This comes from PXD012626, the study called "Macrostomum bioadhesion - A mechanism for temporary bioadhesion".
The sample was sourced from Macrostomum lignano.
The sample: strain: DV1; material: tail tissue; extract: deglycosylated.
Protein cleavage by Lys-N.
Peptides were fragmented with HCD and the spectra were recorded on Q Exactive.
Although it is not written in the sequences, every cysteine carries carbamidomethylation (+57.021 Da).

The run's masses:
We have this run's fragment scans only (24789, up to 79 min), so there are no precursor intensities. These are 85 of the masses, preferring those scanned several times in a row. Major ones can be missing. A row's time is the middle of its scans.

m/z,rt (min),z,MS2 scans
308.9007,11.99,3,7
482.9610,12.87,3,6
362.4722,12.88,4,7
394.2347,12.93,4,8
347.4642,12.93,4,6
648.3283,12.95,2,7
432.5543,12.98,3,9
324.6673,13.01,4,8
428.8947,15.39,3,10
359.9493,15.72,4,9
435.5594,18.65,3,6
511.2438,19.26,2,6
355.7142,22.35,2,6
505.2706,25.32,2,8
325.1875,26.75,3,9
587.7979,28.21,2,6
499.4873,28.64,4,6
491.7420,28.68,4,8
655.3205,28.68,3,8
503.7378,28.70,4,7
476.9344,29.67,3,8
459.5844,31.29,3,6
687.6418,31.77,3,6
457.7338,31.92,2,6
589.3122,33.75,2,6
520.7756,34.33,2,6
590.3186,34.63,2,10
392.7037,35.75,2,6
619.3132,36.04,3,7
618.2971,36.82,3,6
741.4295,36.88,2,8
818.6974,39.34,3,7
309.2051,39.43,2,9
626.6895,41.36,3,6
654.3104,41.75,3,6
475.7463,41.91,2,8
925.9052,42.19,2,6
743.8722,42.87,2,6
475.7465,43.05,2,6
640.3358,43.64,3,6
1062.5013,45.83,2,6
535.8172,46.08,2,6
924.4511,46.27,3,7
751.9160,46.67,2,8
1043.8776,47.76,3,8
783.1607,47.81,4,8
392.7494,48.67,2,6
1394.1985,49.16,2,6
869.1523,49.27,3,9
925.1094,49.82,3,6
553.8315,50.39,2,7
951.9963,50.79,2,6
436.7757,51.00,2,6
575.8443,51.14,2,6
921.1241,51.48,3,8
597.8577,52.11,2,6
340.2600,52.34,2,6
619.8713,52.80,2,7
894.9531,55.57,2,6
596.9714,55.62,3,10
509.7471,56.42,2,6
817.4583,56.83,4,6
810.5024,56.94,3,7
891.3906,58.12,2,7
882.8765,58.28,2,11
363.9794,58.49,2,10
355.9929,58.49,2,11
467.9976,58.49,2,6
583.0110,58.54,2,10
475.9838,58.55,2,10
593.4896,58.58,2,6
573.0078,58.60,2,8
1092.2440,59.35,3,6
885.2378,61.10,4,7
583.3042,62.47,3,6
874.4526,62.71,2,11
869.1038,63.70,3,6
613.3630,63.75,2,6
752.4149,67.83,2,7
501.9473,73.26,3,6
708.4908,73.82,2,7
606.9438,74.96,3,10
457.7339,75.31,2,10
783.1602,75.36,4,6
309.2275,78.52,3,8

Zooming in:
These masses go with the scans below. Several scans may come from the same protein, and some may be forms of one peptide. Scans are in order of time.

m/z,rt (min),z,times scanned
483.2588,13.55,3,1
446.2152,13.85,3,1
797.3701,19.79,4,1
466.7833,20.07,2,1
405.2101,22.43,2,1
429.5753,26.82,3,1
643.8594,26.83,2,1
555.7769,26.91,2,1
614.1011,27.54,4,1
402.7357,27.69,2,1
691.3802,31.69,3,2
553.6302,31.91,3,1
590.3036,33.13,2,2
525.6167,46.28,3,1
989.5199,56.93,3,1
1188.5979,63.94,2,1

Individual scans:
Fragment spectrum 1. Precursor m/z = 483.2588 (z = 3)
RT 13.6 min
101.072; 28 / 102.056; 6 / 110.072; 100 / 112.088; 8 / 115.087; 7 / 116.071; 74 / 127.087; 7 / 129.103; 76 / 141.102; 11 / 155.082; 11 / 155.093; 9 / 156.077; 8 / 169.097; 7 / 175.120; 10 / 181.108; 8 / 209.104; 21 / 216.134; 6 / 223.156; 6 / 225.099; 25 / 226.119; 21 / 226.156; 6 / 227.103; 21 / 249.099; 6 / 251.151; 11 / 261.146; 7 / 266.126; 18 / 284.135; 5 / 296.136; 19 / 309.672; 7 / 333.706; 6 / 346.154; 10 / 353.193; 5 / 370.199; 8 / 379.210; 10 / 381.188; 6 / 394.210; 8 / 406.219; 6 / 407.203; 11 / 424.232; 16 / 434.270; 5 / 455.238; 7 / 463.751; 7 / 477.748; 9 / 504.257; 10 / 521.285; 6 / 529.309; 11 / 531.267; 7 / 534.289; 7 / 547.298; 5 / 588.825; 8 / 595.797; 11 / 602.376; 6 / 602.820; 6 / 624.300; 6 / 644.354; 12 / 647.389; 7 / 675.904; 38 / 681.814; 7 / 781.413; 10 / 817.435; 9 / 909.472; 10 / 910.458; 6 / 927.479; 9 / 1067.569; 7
Best candidate: KSHAPPAQHIHQP - 99%
Explained peaks: 101.072 = imm. Q, 110.072 = imm. H, 116.071 = y1, 216.134 = b2, 226.119 = y2-H2O, 227.103 = y2-NH3, 261.146 = b5++, 296.136 = SHA internal, 309.672 = b6++, 353.193 = b3, 379.210 = QHI internal, 381.188 = y3, 394.210 = PPAQ internal, 406.219 = b4-H2O, 407.203 = b4-NH3, 424.232 = b4, 477.748 = b9++, 504.257 = b5-NH3, 521.285 = b5, 531.267 = PPAQH internal, 534.289 = b10++, 547.298 = PAQHI internal, 602.820 = b11++, 644.354 = PPAQHI internal, 817.435 = b8, 910.458 = y8-NH3, 927.479 = y8, 1067.569 = b10

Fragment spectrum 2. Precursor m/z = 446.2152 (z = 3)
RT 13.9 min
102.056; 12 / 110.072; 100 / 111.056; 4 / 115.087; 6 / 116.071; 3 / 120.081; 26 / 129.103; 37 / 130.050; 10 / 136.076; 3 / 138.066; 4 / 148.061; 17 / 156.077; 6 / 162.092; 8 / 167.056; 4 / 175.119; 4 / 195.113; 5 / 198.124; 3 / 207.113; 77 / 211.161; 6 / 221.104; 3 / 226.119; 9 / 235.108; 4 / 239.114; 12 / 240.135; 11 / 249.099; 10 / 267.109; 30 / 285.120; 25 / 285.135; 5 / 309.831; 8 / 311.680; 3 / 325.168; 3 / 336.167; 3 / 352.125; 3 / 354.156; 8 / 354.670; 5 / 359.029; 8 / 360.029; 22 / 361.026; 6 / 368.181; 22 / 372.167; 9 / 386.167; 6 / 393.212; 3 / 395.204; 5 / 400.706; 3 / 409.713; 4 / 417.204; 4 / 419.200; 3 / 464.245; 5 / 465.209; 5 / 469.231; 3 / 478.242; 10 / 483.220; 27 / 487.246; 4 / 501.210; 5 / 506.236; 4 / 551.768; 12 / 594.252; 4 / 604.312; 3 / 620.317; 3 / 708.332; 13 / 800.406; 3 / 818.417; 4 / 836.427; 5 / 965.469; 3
Best candidate: SFHEKPQPTHE - 99%
Explained peaks: 102.056 = imm. E, 110.072 = imm. H, 120.081 = imm. F, 130.050 = y1-H2O, 148.061 = y1, 198.124 = PQ-CO internal, 207.113 = a2, 221.104 = TH-H2O internal, 226.119 = PQ internal, 235.108 = b2, 239.114 = TH internal, 267.109 = y2-H2O, 285.120 = y2, 285.135 = FH internal, 336.167 = PTH internal, 354.156 = b3-H2O, 354.670 = y6++, 368.181 = y9+++, 372.167 = b3, 386.167 = y3, 395.204 = HEK internal, 409.713 = y7-H2O++, 417.204 = y10+++, 419.200 = b7-NH3++, 465.209 = y4-H2O, 483.220 = y4, 501.210 = b4, 551.768 = y9++, 594.252 = y5-NH3, 708.332 = y6, 818.417 = y7-H2O, 836.427 = y7, 965.469 = y8

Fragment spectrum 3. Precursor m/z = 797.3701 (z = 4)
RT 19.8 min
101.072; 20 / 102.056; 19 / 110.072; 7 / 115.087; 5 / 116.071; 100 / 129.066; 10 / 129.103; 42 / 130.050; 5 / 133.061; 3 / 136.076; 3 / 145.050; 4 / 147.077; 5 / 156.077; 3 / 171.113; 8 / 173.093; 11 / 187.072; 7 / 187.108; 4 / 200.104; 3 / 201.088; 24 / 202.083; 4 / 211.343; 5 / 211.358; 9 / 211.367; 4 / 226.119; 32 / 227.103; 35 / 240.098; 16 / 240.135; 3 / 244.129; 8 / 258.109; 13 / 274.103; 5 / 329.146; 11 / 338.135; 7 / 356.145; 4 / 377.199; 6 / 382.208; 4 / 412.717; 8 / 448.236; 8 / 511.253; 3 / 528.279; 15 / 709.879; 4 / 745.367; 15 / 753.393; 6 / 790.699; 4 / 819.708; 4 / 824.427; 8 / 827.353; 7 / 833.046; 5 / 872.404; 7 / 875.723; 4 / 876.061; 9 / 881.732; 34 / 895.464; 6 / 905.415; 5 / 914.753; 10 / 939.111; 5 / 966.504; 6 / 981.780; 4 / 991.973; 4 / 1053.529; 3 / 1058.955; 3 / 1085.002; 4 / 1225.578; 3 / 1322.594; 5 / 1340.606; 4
Best candidate: KAAQEPQAAASGDDKKEQEGESNSGEVAEQP as its M+1 isotope - 98%
Explained peaks: 101.072 = imm. Q, 102.056 = imm. E, 116.071 = y1, 171.113 = VA internal, 173.093 = AE-CO internal, 187.072 = EG internal, 200.104 = AQ internal, 201.088 = AE internal, 202.083 = SN internal, 226.119 = y2-H2O, 227.103 = y2-NH3, 240.098 = QE-H2O internal, 244.129 = y2, 258.109 = QE internal, 274.103 = GES internal, 329.146 = AQE internal, 356.145 = y3-NH3, 377.199 = b7++, 382.208 = b4-NH3, 412.717 = b8++, 448.236 = b9++, 511.253 = b5-NH3, 528.279 = b5, 753.393 = b7, 790.699 = b23+++, 819.708 = b24+++, 824.427 = b8, 881.732 = b26+++, 895.464 = b9, 914.753 = b27+++, 966.504 = b10, 991.973 = b19++, 1053.529 = b11, 1085.002 = b21++, 1225.578 = b13, 1322.594 = b14-H2O, 1340.606 = b14

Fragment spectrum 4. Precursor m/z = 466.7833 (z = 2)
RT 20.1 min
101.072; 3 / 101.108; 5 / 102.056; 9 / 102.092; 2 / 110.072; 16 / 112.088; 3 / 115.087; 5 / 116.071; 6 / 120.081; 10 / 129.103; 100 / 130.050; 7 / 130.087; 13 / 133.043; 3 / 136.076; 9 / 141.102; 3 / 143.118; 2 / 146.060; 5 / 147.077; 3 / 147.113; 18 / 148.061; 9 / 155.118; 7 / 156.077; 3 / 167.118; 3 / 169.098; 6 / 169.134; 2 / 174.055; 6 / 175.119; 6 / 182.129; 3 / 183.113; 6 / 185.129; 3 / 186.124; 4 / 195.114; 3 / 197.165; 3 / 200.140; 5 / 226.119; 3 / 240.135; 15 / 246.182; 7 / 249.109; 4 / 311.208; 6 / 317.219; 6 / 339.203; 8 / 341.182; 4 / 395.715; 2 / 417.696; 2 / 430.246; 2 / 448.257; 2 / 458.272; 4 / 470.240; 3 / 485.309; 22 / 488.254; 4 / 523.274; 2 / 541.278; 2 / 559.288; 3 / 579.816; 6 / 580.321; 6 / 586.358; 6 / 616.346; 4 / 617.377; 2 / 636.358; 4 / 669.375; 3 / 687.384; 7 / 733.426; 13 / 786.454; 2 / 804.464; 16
Best candidate: KAFTPAAVK - 99%
Explained peaks: 101.108 = a1, 120.081 = imm. F, 129.103 = y1-H2O, 130.087 = y1-NH3, 147.113 = y1, 182.129 = b2-H2O, 183.113 = b2-NH3, 200.140 = b2, 240.135 = PAA internal, 246.182 = y2, 317.219 = y3, 339.203 = PAAV internal, 341.182 = TPAA internal, 430.246 = b4-H2O, 448.257 = b4, 458.272 = p-NH3++, 485.309 = y5, 586.358 = y6, 616.346 = b6, 669.375 = b7-H2O, 687.384 = b7, 733.426 = y7, 786.454 = b8, 804.464 = y8

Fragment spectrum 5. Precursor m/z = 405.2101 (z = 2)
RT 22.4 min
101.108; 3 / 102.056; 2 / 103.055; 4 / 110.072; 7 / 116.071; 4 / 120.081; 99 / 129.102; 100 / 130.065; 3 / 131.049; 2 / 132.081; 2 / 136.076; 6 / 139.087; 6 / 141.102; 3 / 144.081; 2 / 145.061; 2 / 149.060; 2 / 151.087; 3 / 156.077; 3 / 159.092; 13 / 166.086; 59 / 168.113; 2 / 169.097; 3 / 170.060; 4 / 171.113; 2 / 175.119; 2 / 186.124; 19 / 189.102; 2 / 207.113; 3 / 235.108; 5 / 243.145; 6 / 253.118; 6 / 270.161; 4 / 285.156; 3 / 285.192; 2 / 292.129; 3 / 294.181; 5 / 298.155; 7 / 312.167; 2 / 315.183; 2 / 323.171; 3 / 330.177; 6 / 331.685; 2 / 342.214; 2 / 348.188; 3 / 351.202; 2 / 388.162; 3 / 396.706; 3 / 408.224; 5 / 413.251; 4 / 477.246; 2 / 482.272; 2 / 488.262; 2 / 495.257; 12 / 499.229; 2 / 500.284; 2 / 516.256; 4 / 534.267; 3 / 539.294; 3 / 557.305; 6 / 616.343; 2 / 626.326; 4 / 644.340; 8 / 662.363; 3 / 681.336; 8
Best candidate: KGVGASGSF - 90%
Explained peaks: 101.108 = a1, 120.081 = imm. F, 145.061 = SG internal, 166.086 = y1, 168.113 = b2-H2O, 169.097 = b2-NH3, 186.124 = b2, 235.108 = y2-H2O, 253.118 = y2, 285.156 = GVGA internal, 285.192 = b3, 292.129 = y3-H2O, 342.214 = b4, 413.251 = b5, 482.272 = b6-H2O, 500.284 = b6, 539.294 = b7-H2O, 557.305 = b7, 616.343 = a8, 626.326 = b8-H2O, 644.340 = b8

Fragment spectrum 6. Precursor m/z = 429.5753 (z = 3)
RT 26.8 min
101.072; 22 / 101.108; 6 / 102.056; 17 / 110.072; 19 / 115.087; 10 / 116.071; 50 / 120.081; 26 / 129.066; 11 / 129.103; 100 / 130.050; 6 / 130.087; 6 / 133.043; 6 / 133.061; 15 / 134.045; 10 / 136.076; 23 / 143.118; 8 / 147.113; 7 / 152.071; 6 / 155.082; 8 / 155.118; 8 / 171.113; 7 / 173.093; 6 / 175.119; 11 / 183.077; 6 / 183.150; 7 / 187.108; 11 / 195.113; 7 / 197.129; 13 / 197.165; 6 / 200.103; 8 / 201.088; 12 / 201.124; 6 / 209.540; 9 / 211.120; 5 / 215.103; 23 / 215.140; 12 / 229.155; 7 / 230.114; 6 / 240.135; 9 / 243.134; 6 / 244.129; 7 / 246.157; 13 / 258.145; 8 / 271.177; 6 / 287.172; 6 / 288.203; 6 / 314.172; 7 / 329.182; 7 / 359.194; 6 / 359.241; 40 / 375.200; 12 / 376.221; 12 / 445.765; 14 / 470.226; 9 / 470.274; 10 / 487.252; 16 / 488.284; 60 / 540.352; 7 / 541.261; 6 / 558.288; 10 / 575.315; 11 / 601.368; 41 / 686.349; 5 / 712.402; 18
Best candidate: KETQAQLEARL - 99%
Explained peaks: 101.072 = imm. Q, 101.108 = a1, 102.056 = imm. E, 240.135 = b2-H2O, 244.129 = b4++, 258.145 = b2, 271.177 = y2-NH3, 288.203 = y2, 314.172 = LEA internal, 359.194 = b3, 359.241 = y3, 470.226 = b4-NH3, 470.274 = y4-H2O, 487.252 = b4, 488.284 = y4, 541.261 = b5-NH3, 558.288 = b5, 601.368 = y5, 686.349 = b6, 712.402 = y6-NH3

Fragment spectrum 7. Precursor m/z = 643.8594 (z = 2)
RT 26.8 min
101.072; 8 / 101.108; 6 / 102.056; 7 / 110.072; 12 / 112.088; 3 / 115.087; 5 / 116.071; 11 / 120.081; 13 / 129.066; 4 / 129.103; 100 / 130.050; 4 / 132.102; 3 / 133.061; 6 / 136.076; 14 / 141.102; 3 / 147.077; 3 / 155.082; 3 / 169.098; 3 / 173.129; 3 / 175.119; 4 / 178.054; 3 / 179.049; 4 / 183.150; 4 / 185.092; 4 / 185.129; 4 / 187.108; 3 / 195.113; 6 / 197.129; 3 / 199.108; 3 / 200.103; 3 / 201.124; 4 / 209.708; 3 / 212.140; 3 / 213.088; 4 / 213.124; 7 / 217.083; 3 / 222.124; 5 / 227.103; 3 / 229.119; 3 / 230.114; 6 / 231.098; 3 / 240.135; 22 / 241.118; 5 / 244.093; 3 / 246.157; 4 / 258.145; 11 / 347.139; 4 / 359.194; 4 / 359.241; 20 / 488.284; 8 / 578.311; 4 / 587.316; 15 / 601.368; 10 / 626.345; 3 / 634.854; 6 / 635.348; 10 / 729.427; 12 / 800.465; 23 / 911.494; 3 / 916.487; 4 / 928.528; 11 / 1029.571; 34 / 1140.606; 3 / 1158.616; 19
The same neutral mass as scan 6, in a different charge state and at about the same time. Shared peaks include scan 6's b2, b3, y3, y4 and y5.
Best candidate: KETQAQLEARL - 99%
Explained peaks: 101.072 = imm. Q, 101.108 = a1, 102.056 = imm. E, 112.088 = imm. R-NH3, 132.102 = y1, 240.135 = b2-H2O, 241.118 = b2-NH3, 258.145 = b2, 359.194 = b3, 359.241 = y3, 488.284 = y4, 578.311 = b10++, 601.368 = y5, 634.854 = p-H2O++, 635.348 = p-NH3++, 729.427 = y6, 800.465 = y7, 911.494 = y8-NH3, 928.528 = y8, 1029.571 = y9, 1140.606 = y10-H2O, 1158.616 = y10

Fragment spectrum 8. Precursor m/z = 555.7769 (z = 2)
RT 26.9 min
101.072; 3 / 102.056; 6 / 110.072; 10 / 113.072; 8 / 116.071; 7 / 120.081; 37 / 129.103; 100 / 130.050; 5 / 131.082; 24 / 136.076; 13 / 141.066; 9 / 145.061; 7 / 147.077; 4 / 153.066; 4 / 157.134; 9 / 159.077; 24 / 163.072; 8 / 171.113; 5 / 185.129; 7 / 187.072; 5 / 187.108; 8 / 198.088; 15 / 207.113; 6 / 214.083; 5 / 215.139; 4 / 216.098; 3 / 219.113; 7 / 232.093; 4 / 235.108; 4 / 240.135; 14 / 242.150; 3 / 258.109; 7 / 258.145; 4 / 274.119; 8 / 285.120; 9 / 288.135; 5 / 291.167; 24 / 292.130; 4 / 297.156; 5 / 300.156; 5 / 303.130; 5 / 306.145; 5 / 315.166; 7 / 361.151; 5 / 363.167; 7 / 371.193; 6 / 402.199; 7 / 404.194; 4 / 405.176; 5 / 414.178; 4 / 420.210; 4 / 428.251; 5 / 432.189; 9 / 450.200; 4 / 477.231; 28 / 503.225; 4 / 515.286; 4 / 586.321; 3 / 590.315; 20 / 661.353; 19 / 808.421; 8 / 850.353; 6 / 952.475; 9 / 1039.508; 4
Best candidate: ASGSFALGEKSG - 99%
Explained peaks: 102.056 = imm. E, 120.081 = imm. F, 131.082 = a2, 141.066 = b2-H2O, 145.061 = y2-H2O, 157.134 = AL-CO internal, 159.077 = b2, 163.072 = y2, 171.113 = LG internal, 185.129 = AL internal, 187.072 = GE internal, 198.088 = b3-H2O, 207.113 = SF-CO internal, 214.083 = SGS-H2O internal, 216.098 = b3, 219.113 = FA internal, 232.093 = SGS internal, 235.108 = SF internal, 240.135 = EK-H2O internal, 242.150 = ALG internal, 258.145 = EK internal, 274.119 = GSF-H2O internal, 285.120 = b4-H2O, 288.135 = SFA-H2O internal, 291.167 = y3, 292.130 = GSF internal, 297.156 = GEK-H2O internal, 300.156 = LGE internal, 303.130 = b4, 306.145 = SFA internal, 315.166 = GEK internal, 363.167 = GSFA internal, 371.193 = ALGE internal, 402.199 = y4-H2O, 420.210 = y4, 428.251 = LGEK internal, 432.189 = b5-H2O, 450.200 = b5, 477.231 = y5, 503.225 = b6-H2O, 590.315 = y6, 661.353 = y7, 808.421 = y8, 952.475 = y10, 1039.508 = y11

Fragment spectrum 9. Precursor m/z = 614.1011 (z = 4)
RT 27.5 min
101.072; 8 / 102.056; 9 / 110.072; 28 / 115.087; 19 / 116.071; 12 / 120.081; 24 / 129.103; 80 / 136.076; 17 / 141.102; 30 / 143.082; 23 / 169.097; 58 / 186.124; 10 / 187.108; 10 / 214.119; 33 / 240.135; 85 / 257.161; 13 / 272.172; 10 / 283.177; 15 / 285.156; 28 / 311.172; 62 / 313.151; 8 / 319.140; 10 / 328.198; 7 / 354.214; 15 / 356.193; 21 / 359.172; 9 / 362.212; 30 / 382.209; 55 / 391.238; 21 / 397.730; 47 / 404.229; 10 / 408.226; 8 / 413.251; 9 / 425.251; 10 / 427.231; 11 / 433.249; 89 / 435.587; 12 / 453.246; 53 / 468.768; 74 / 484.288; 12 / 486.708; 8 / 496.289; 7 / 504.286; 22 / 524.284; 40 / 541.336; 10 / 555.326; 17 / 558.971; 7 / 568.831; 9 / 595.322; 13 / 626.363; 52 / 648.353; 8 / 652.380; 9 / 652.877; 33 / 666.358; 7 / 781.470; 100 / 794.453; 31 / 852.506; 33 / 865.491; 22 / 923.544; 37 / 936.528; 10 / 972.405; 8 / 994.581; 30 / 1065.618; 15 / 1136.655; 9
Best candidate: KAAAAAAAPAAAAAAPAAAAAAPAAAAKPR - 99%
Explained peaks: 115.087 = AA-CO internal, 141.102 = AP-CO internal, 143.082 = AA internal, 169.097 = AP internal, 214.119 = AAA internal, 240.135 = AAP internal, 272.172 = y2, 285.156 = AAAA internal, 311.172 = AAAP internal, 362.212 = b9++, 382.209 = PAAAA internal, 391.238 = y8++, 397.730 = b10++, 413.251 = b5, 433.249 = b11++, 435.587 = y15+++, 453.246 = PAAAAA internal, 468.768 = b12++, 484.288 = b6, 504.286 = b13++, 555.326 = b7, 568.831 = y13++, 626.363 = b8, 652.877 = y15++, 781.470 = y8, 794.453 = b10, 852.506 = y9, 865.491 = b11, 923.544 = y10, 936.528 = b12, 994.581 = y11, 1065.618 = y12, 1136.655 = y13

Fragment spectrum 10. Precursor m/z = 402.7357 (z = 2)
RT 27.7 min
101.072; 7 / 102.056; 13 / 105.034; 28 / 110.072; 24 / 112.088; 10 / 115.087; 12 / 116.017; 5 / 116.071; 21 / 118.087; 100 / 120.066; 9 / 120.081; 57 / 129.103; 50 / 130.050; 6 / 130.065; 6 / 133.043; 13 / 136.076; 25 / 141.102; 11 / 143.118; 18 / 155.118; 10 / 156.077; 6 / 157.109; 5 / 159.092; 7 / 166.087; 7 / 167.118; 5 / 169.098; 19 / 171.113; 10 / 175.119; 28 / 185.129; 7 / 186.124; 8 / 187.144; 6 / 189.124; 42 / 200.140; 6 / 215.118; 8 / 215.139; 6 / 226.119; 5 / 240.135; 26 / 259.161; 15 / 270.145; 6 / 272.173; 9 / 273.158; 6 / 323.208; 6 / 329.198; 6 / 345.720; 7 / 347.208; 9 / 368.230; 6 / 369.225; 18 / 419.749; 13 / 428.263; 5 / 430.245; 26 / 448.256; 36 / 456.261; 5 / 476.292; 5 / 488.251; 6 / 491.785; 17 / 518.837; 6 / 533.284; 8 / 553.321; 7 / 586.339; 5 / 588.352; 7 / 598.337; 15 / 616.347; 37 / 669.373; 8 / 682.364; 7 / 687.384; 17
Against scan 4, this peptide measures about 128.10 Da lighter. The peaks in common include scan 4's b2, b4, b6 and b7. Moved by the same mass: that scan's y2 to 118.087 (y1 here), y3 to 189.124 (y2 here).
Best candidate: KAFTPAAV - 95%
Explained peaks: 118.087 = y1, 120.081 = imm. F, 171.113 = y2-H2O, 189.124 = y2, 200.140 = b2, 240.135 = PAA internal, 270.145 = TPA internal, 273.158 = b5++, 329.198 = b3-H2O, 347.208 = b3, 430.245 = b4-H2O, 448.256 = b4, 588.352 = a6, 598.337 = b6-H2O, 616.347 = b6, 669.373 = b7-H2O, 687.384 = b7

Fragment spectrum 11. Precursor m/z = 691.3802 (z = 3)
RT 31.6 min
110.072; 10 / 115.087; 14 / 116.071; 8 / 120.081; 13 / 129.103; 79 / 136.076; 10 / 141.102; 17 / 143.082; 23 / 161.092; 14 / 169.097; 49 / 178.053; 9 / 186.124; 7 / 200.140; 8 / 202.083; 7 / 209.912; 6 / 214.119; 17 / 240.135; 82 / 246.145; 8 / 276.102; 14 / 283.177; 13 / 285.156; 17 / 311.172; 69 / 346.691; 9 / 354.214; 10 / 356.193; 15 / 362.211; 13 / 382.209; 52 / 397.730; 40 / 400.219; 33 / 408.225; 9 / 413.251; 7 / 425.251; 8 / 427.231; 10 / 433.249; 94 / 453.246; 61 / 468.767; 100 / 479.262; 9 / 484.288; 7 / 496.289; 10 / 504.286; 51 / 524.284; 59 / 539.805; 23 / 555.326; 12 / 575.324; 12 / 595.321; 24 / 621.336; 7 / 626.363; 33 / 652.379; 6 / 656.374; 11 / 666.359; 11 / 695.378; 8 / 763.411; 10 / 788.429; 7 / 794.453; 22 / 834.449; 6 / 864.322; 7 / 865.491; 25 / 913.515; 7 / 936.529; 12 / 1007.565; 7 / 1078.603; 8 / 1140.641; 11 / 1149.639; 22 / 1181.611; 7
Against scan 9, the neutral mass is about 381.26 Da lighter. Shared peaks include scan 9's b9++, b10, b10++, b11, b11++, b12, b12++ and b13++. Shifted by that mass: that scan's y8 to 400.219 (y5 here).
Best candidate: KAAAAAAAPAAAAAAPAAAAAAPAAAA - 99%
Explained peaks: 143.082 = y2-H2O, 161.092 = y2, 200.140 = b2, 214.119 = y3-H2O, 240.135 = AAP internal, 285.156 = y4-H2O, 311.172 = AAAP internal, 362.211 = b9++, 382.209 = PAAAA internal, 397.730 = b10++, 400.219 = y5, 413.251 = b5, 433.249 = b11++, 453.246 = PAAAAA internal, 468.767 = b12++, 484.288 = b6, 504.286 = b13++, 539.805 = b14++, 555.326 = b7, 575.324 = b15++, 626.363 = b8, 794.453 = b10, 865.491 = b11, 936.529 = b12, 1007.565 = b13, 1078.603 = b14, 1149.639 = b15

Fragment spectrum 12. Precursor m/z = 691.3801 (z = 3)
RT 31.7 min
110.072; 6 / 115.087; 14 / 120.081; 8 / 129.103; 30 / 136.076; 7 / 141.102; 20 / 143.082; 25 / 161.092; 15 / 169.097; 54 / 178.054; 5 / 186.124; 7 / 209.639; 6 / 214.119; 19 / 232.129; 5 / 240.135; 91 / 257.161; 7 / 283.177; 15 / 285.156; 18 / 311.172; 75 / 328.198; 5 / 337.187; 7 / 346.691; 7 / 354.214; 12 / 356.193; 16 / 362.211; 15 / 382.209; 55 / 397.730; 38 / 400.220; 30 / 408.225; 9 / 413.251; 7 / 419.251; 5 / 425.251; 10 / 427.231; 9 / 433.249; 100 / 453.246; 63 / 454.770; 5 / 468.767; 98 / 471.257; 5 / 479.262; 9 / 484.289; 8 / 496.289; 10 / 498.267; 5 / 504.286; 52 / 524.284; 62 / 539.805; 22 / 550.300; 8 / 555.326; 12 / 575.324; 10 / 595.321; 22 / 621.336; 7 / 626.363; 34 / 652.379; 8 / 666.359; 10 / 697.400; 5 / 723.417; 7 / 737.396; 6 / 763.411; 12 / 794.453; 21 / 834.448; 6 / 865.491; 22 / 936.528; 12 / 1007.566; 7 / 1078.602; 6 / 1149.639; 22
The same precursor as scan 11 and at about the same time. Shared peaks include that scan's b13, b13++, b14, b14++, b15, b15++, y2 and y5.
Best candidate: KAAAAAAAPAAAAAAPAAAAAAPAAAA - 99%
Explained peaks: 141.102 = AP-CO internal, 143.082 = y2-H2O, 161.092 = y2, 169.097 = AP internal, 214.119 = y3-H2O, 232.129 = y3, 240.135 = AAP internal, 285.156 = y4-H2O, 311.172 = AAAP internal, 362.211 = b9++, 382.209 = PAAAA internal, 397.730 = b10++, 400.220 = y5, 413.251 = b5, 433.249 = b11++, 453.246 = PAAAAA internal, 468.767 = b12++, 471.257 = y6, 484.289 = b6, 504.286 = b13++, 539.805 = b14++, 555.326 = b7, 575.324 = b15++, 626.363 = b8, 723.417 = b9, 794.453 = b10, 865.491 = b11, 936.528 = b12, 1007.566 = b13, 1078.602 = b14, 1149.639 = b15

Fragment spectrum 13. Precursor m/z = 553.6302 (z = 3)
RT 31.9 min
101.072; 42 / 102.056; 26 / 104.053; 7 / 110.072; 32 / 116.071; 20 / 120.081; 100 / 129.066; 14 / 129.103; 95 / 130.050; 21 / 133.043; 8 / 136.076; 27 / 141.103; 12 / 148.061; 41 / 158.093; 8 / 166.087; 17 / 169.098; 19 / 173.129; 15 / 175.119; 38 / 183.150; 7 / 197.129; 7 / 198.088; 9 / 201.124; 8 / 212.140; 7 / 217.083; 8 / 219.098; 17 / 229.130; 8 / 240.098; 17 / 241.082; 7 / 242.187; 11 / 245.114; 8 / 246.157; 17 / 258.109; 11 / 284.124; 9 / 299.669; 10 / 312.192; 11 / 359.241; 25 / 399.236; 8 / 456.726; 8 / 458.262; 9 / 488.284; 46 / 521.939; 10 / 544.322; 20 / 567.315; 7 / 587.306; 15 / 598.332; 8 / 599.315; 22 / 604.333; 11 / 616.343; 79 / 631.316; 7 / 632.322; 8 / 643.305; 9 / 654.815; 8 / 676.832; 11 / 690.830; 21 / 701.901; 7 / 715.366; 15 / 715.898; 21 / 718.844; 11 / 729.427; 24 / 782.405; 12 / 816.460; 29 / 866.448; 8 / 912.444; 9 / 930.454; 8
Best candidate: KLSEEQQSLQELAR - 99%
Explained peaks: 101.072 = imm. Q, 102.056 = imm. E, 158.093 = y1-NH3, 175.119 = y1, 229.130 = y2-NH3, 242.187 = b2, 246.157 = y2, 299.669 = y5-H2O++, 312.192 = b3-NH3, 359.241 = y3, 456.726 = b8-H2O++, 458.262 = b4, 488.284 = y4, 587.306 = b5, 598.332 = y5-H2O, 599.315 = y5-NH3, 616.343 = y5, 715.366 = b6, 729.427 = y6, 816.460 = y7, 912.444 = b8-H2O, 930.454 = b8

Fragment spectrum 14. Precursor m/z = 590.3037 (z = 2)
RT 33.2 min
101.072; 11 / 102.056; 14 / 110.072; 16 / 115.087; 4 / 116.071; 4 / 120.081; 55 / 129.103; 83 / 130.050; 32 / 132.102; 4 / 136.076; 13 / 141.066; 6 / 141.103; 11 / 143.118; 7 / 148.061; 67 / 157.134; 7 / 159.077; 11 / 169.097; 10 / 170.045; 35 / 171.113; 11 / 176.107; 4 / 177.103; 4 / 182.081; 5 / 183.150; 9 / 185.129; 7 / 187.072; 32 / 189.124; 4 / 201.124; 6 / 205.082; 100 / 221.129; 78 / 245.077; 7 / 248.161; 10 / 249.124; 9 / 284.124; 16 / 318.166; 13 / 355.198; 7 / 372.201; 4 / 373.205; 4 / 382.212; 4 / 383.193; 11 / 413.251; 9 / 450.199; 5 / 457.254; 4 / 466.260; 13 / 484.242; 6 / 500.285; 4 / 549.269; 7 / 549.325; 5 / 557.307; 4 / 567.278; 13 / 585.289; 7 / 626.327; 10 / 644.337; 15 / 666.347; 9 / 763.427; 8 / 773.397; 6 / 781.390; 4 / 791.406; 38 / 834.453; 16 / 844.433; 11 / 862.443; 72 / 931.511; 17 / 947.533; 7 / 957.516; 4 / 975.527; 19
Compared with scan 5, the neutral mass is about 370.19 Da heavier. Recurring here: scan 5's b5, b6, b7 and b8.
Best candidate: KGVGASGSFALGE - 99%
Explained peaks: 102.056 = imm. E, 120.081 = imm. F, 130.050 = y1-H2O, 141.066 = AS-H2O internal, 143.118 = LG-CO internal, 148.061 = y1, 157.134 = AL-CO internal, 159.077 = AS internal, 169.097 = b2-NH3, 171.113 = LG internal, 185.129 = AL internal, 187.072 = y2-H2O, 205.082 = y2, 318.166 = y3, 413.251 = b5, 500.285 = b6, 557.307 = b7, 626.327 = b8-H2O, 644.337 = b8, 773.397 = b9-H2O, 791.406 = b9, 834.453 = a10, 844.433 = b10-H2O, 862.443 = b10, 947.533 = a11, 957.516 = b11-H2O, 975.527 = b11

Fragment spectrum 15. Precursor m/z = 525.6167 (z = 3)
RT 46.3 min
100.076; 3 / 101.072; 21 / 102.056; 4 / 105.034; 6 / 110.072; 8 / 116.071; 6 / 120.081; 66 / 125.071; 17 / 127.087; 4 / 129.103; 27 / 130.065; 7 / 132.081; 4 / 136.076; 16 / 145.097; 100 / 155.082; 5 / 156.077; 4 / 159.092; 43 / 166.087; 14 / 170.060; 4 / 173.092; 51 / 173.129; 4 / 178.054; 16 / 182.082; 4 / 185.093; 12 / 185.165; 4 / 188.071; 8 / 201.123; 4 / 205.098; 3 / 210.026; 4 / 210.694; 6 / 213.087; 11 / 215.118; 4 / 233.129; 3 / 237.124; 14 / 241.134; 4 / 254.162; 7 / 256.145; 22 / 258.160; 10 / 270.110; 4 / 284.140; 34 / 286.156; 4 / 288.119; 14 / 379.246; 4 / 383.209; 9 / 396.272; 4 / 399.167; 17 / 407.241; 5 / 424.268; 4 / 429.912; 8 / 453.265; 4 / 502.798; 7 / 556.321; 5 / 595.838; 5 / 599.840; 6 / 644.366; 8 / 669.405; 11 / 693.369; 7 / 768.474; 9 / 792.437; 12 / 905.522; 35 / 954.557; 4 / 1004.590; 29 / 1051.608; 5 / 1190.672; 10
Best candidate: TADPWVLVRDGKFA - 99%
Explained peaks: 120.081 = imm. F, 145.097 = a2, 155.082 = b2-H2O, 159.092 = imm. W, 173.092 = b2, 185.093 = DP-CO internal, 213.087 = DP internal, 237.124 = y2, 256.145 = PW-CO internal, 258.160 = WV-CO internal, 270.110 = b3-H2O, 284.140 = PW internal, 286.156 = WV internal, 288.119 = b3, 383.209 = PWV internal, 399.167 = DPW internal, 429.912 = y11+++, 453.265 = y8++, 502.798 = y9++, 595.838 = y10++, 644.366 = y11++, 693.369 = y6, 792.437 = y7, 905.522 = y8, 1004.590 = y9, 1190.672 = y10

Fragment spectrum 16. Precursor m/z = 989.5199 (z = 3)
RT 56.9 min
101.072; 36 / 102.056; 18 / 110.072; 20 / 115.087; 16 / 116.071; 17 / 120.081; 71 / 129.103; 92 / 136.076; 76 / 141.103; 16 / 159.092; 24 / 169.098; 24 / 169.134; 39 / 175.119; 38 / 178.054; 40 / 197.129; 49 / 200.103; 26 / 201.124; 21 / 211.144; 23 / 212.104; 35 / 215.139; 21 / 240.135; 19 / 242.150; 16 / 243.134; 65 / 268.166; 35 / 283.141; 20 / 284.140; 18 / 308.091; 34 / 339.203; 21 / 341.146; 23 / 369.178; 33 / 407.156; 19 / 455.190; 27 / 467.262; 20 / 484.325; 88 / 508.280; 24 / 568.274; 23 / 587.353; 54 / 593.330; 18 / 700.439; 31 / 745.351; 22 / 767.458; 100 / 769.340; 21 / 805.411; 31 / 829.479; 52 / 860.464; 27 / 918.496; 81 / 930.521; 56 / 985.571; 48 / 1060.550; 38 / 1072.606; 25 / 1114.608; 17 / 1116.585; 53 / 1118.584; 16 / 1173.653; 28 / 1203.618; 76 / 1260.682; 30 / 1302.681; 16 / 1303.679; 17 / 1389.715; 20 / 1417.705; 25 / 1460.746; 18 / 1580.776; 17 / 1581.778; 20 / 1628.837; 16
Best candidate: KFTADEILPVAAQYDVSGEYPWPVIR as its M+2 isotope - 90%
Explained peaks: 101.072 = imm. Q, 102.056 = imm. E, 120.081 = imm. F, 136.076 = imm. Y, 159.092 = imm. W, 175.119 = y1, 242.150 = VAA internal, 268.166 = PVA internal, 339.203 = PVAA internal, 407.156 = QYD internal, 467.262 = PVAAQ internal, 484.325 = y4, 508.280 = b9++, 593.330 = b11++, 767.458 = y6, 805.411 = b7, 918.496 = b8, 930.521 = y7, 1114.608 = b10, 1116.585 = y9, 1203.618 = y10, 1302.681 = y11, 1303.679 = y11 isotope, 1417.705 = y12, 1580.776 = y13, 1581.778 = y13 isotope

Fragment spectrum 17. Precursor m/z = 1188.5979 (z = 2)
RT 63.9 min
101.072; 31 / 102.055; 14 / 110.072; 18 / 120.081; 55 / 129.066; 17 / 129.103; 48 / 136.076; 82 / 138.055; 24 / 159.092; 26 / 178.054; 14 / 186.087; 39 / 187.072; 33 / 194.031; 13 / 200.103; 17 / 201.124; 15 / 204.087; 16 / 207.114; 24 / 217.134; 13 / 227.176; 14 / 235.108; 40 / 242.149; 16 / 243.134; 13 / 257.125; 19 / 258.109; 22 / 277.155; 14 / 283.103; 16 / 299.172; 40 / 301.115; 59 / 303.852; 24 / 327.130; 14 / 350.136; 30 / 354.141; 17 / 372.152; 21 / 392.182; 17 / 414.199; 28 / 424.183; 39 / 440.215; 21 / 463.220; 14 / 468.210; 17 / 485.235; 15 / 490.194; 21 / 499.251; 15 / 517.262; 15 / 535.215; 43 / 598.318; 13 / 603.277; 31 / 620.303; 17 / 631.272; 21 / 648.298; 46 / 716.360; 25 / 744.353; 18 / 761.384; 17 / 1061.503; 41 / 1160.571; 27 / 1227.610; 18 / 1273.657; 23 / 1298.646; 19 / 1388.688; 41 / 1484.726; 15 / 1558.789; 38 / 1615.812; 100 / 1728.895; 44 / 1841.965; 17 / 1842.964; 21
Best candidate: YADGQLLGGLDIVREMQQAGEL - 99%
Explained peaks: 101.072 = imm. Q, 102.055 = imm. E, 129.066 = AG internal, 136.076 = imm. Y, 186.087 = GQ internal, 187.072 = AD internal, 200.103 = QA internal, 207.114 = a2, 227.176 = LL internal, 235.108 = b2, 242.149 = QL internal, 243.134 = y2-H2O, 257.125 = QQ internal, 258.109 = AGE internal, 299.172 = GQL internal, 301.115 = DGQ internal, 350.136 = b3, 372.152 = ADGQ internal, 414.199 = DGQL internal, 499.251 = y5-H2O, 517.262 = y5, 535.215 = b5, 620.303 = a6, 631.272 = b6-NH3, 648.298 = b6, 744.353 = b7-NH3, 761.384 = b7, 1061.503 = y9, 1160.571 = y10, 1273.657 = y11, 1388.688 = y12, 1558.789 = y14, 1615.812 = y15, 1728.895 = y16, 1841.965 = y17, 1842.964 = y17 isotope

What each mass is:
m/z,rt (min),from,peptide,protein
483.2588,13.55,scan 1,KSHAPPAQHIHQP,Death-associated protein 1 (A0A1I8HH18)
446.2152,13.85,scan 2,SFHEKPQPTHE,Death-associated protein 1 (A0A1I8HH18)
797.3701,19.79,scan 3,KAAQEPQAAASGDDKKEQEGESNSGEVAEQP as its M+1 isotope,Death-associated protein 1 (A0A1I8HH18)
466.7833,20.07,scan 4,KAFTPAAVK,Death-associated protein 1 (A0A1I8HH18)
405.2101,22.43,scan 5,KGVGASGSF,H15 domain-containing protein (A0A267EZY1)
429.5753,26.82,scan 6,KETQAQLEARL,Glutaredoxin domain-containing protein (A0A1I8G8I8)
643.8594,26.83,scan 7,KETQAQLEARL,Glutaredoxin domain-containing protein (A0A1I8G8I8)
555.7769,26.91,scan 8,ASGSFALGEKSG,H15 domain-containing protein (A0A267EZY1)
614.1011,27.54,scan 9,KAAAAAAAPAAAAAAPAAAAAAPAAAAKPR,H15 domain-containing protein (A0A267EZY1)
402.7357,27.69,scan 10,KAFTPAAV,Death-associated protein 1 (A0A1I8HH18)
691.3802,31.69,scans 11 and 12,KAAAAAAAPAAAAAAPAAAAAAPAAAA,H15 domain-containing protein (A0A267EZY1)
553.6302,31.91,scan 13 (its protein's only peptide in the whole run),KLSEEQQSLQELAR,"Medium-chain specific acyl-CoA dehydrogenase, mitochondrial (A0A267EL50) (rests on one peptide)"
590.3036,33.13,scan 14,KGVGASGSFALGE,H15 domain-containing protein (A0A267EZY1)
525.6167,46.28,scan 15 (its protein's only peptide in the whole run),TADPWVLVRDGKFA,Carboxylesterase type B domain-containing protein (A0A267G2Z9) (rests on one peptide)
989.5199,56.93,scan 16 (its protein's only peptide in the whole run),KFTADEILPVAAQYDVSGEYPWPVIR as its M+2 isotope,"Medium-chain specific acyl-CoA dehydrogenase, mitochondrial (A0A267EL50) (rests on one peptide)"
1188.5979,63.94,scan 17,YADGQLLGGLDIVREMQQAGEL,Glutaredoxin domain-containing protein (A0A1I8G8I8)

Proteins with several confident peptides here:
- Scans 1, 2, 3, 4 and 10: 5 peptides of Death-associated protein 1 (A0A1I8HH18). These scans cover residues 35-65 and 80-112 of its 114 residues.
- Scans 5, 8, 9, 11, 12 and 14: 5 peptides of H15 domain-containing protein (BOX15_Mlig024387g2, A0A267EZY1). These scans cover residues 93-108 and 152-181 of its 231 residues.
- Scans 6, 7 and 17: 2 peptides of Glutaredoxin domain-containing protein (A0A1I8G8I8). These scans cover residues 135-145 and 314-335 of its 345 residues.
- Scans 13 and 16: 2 peptides of Medium-chain specific acyl-CoA dehydrogenase, mitochondrial (BOX15_Mlig008533g1, A0A267EL50). These scans cover residues 34-73 of its 418 residues.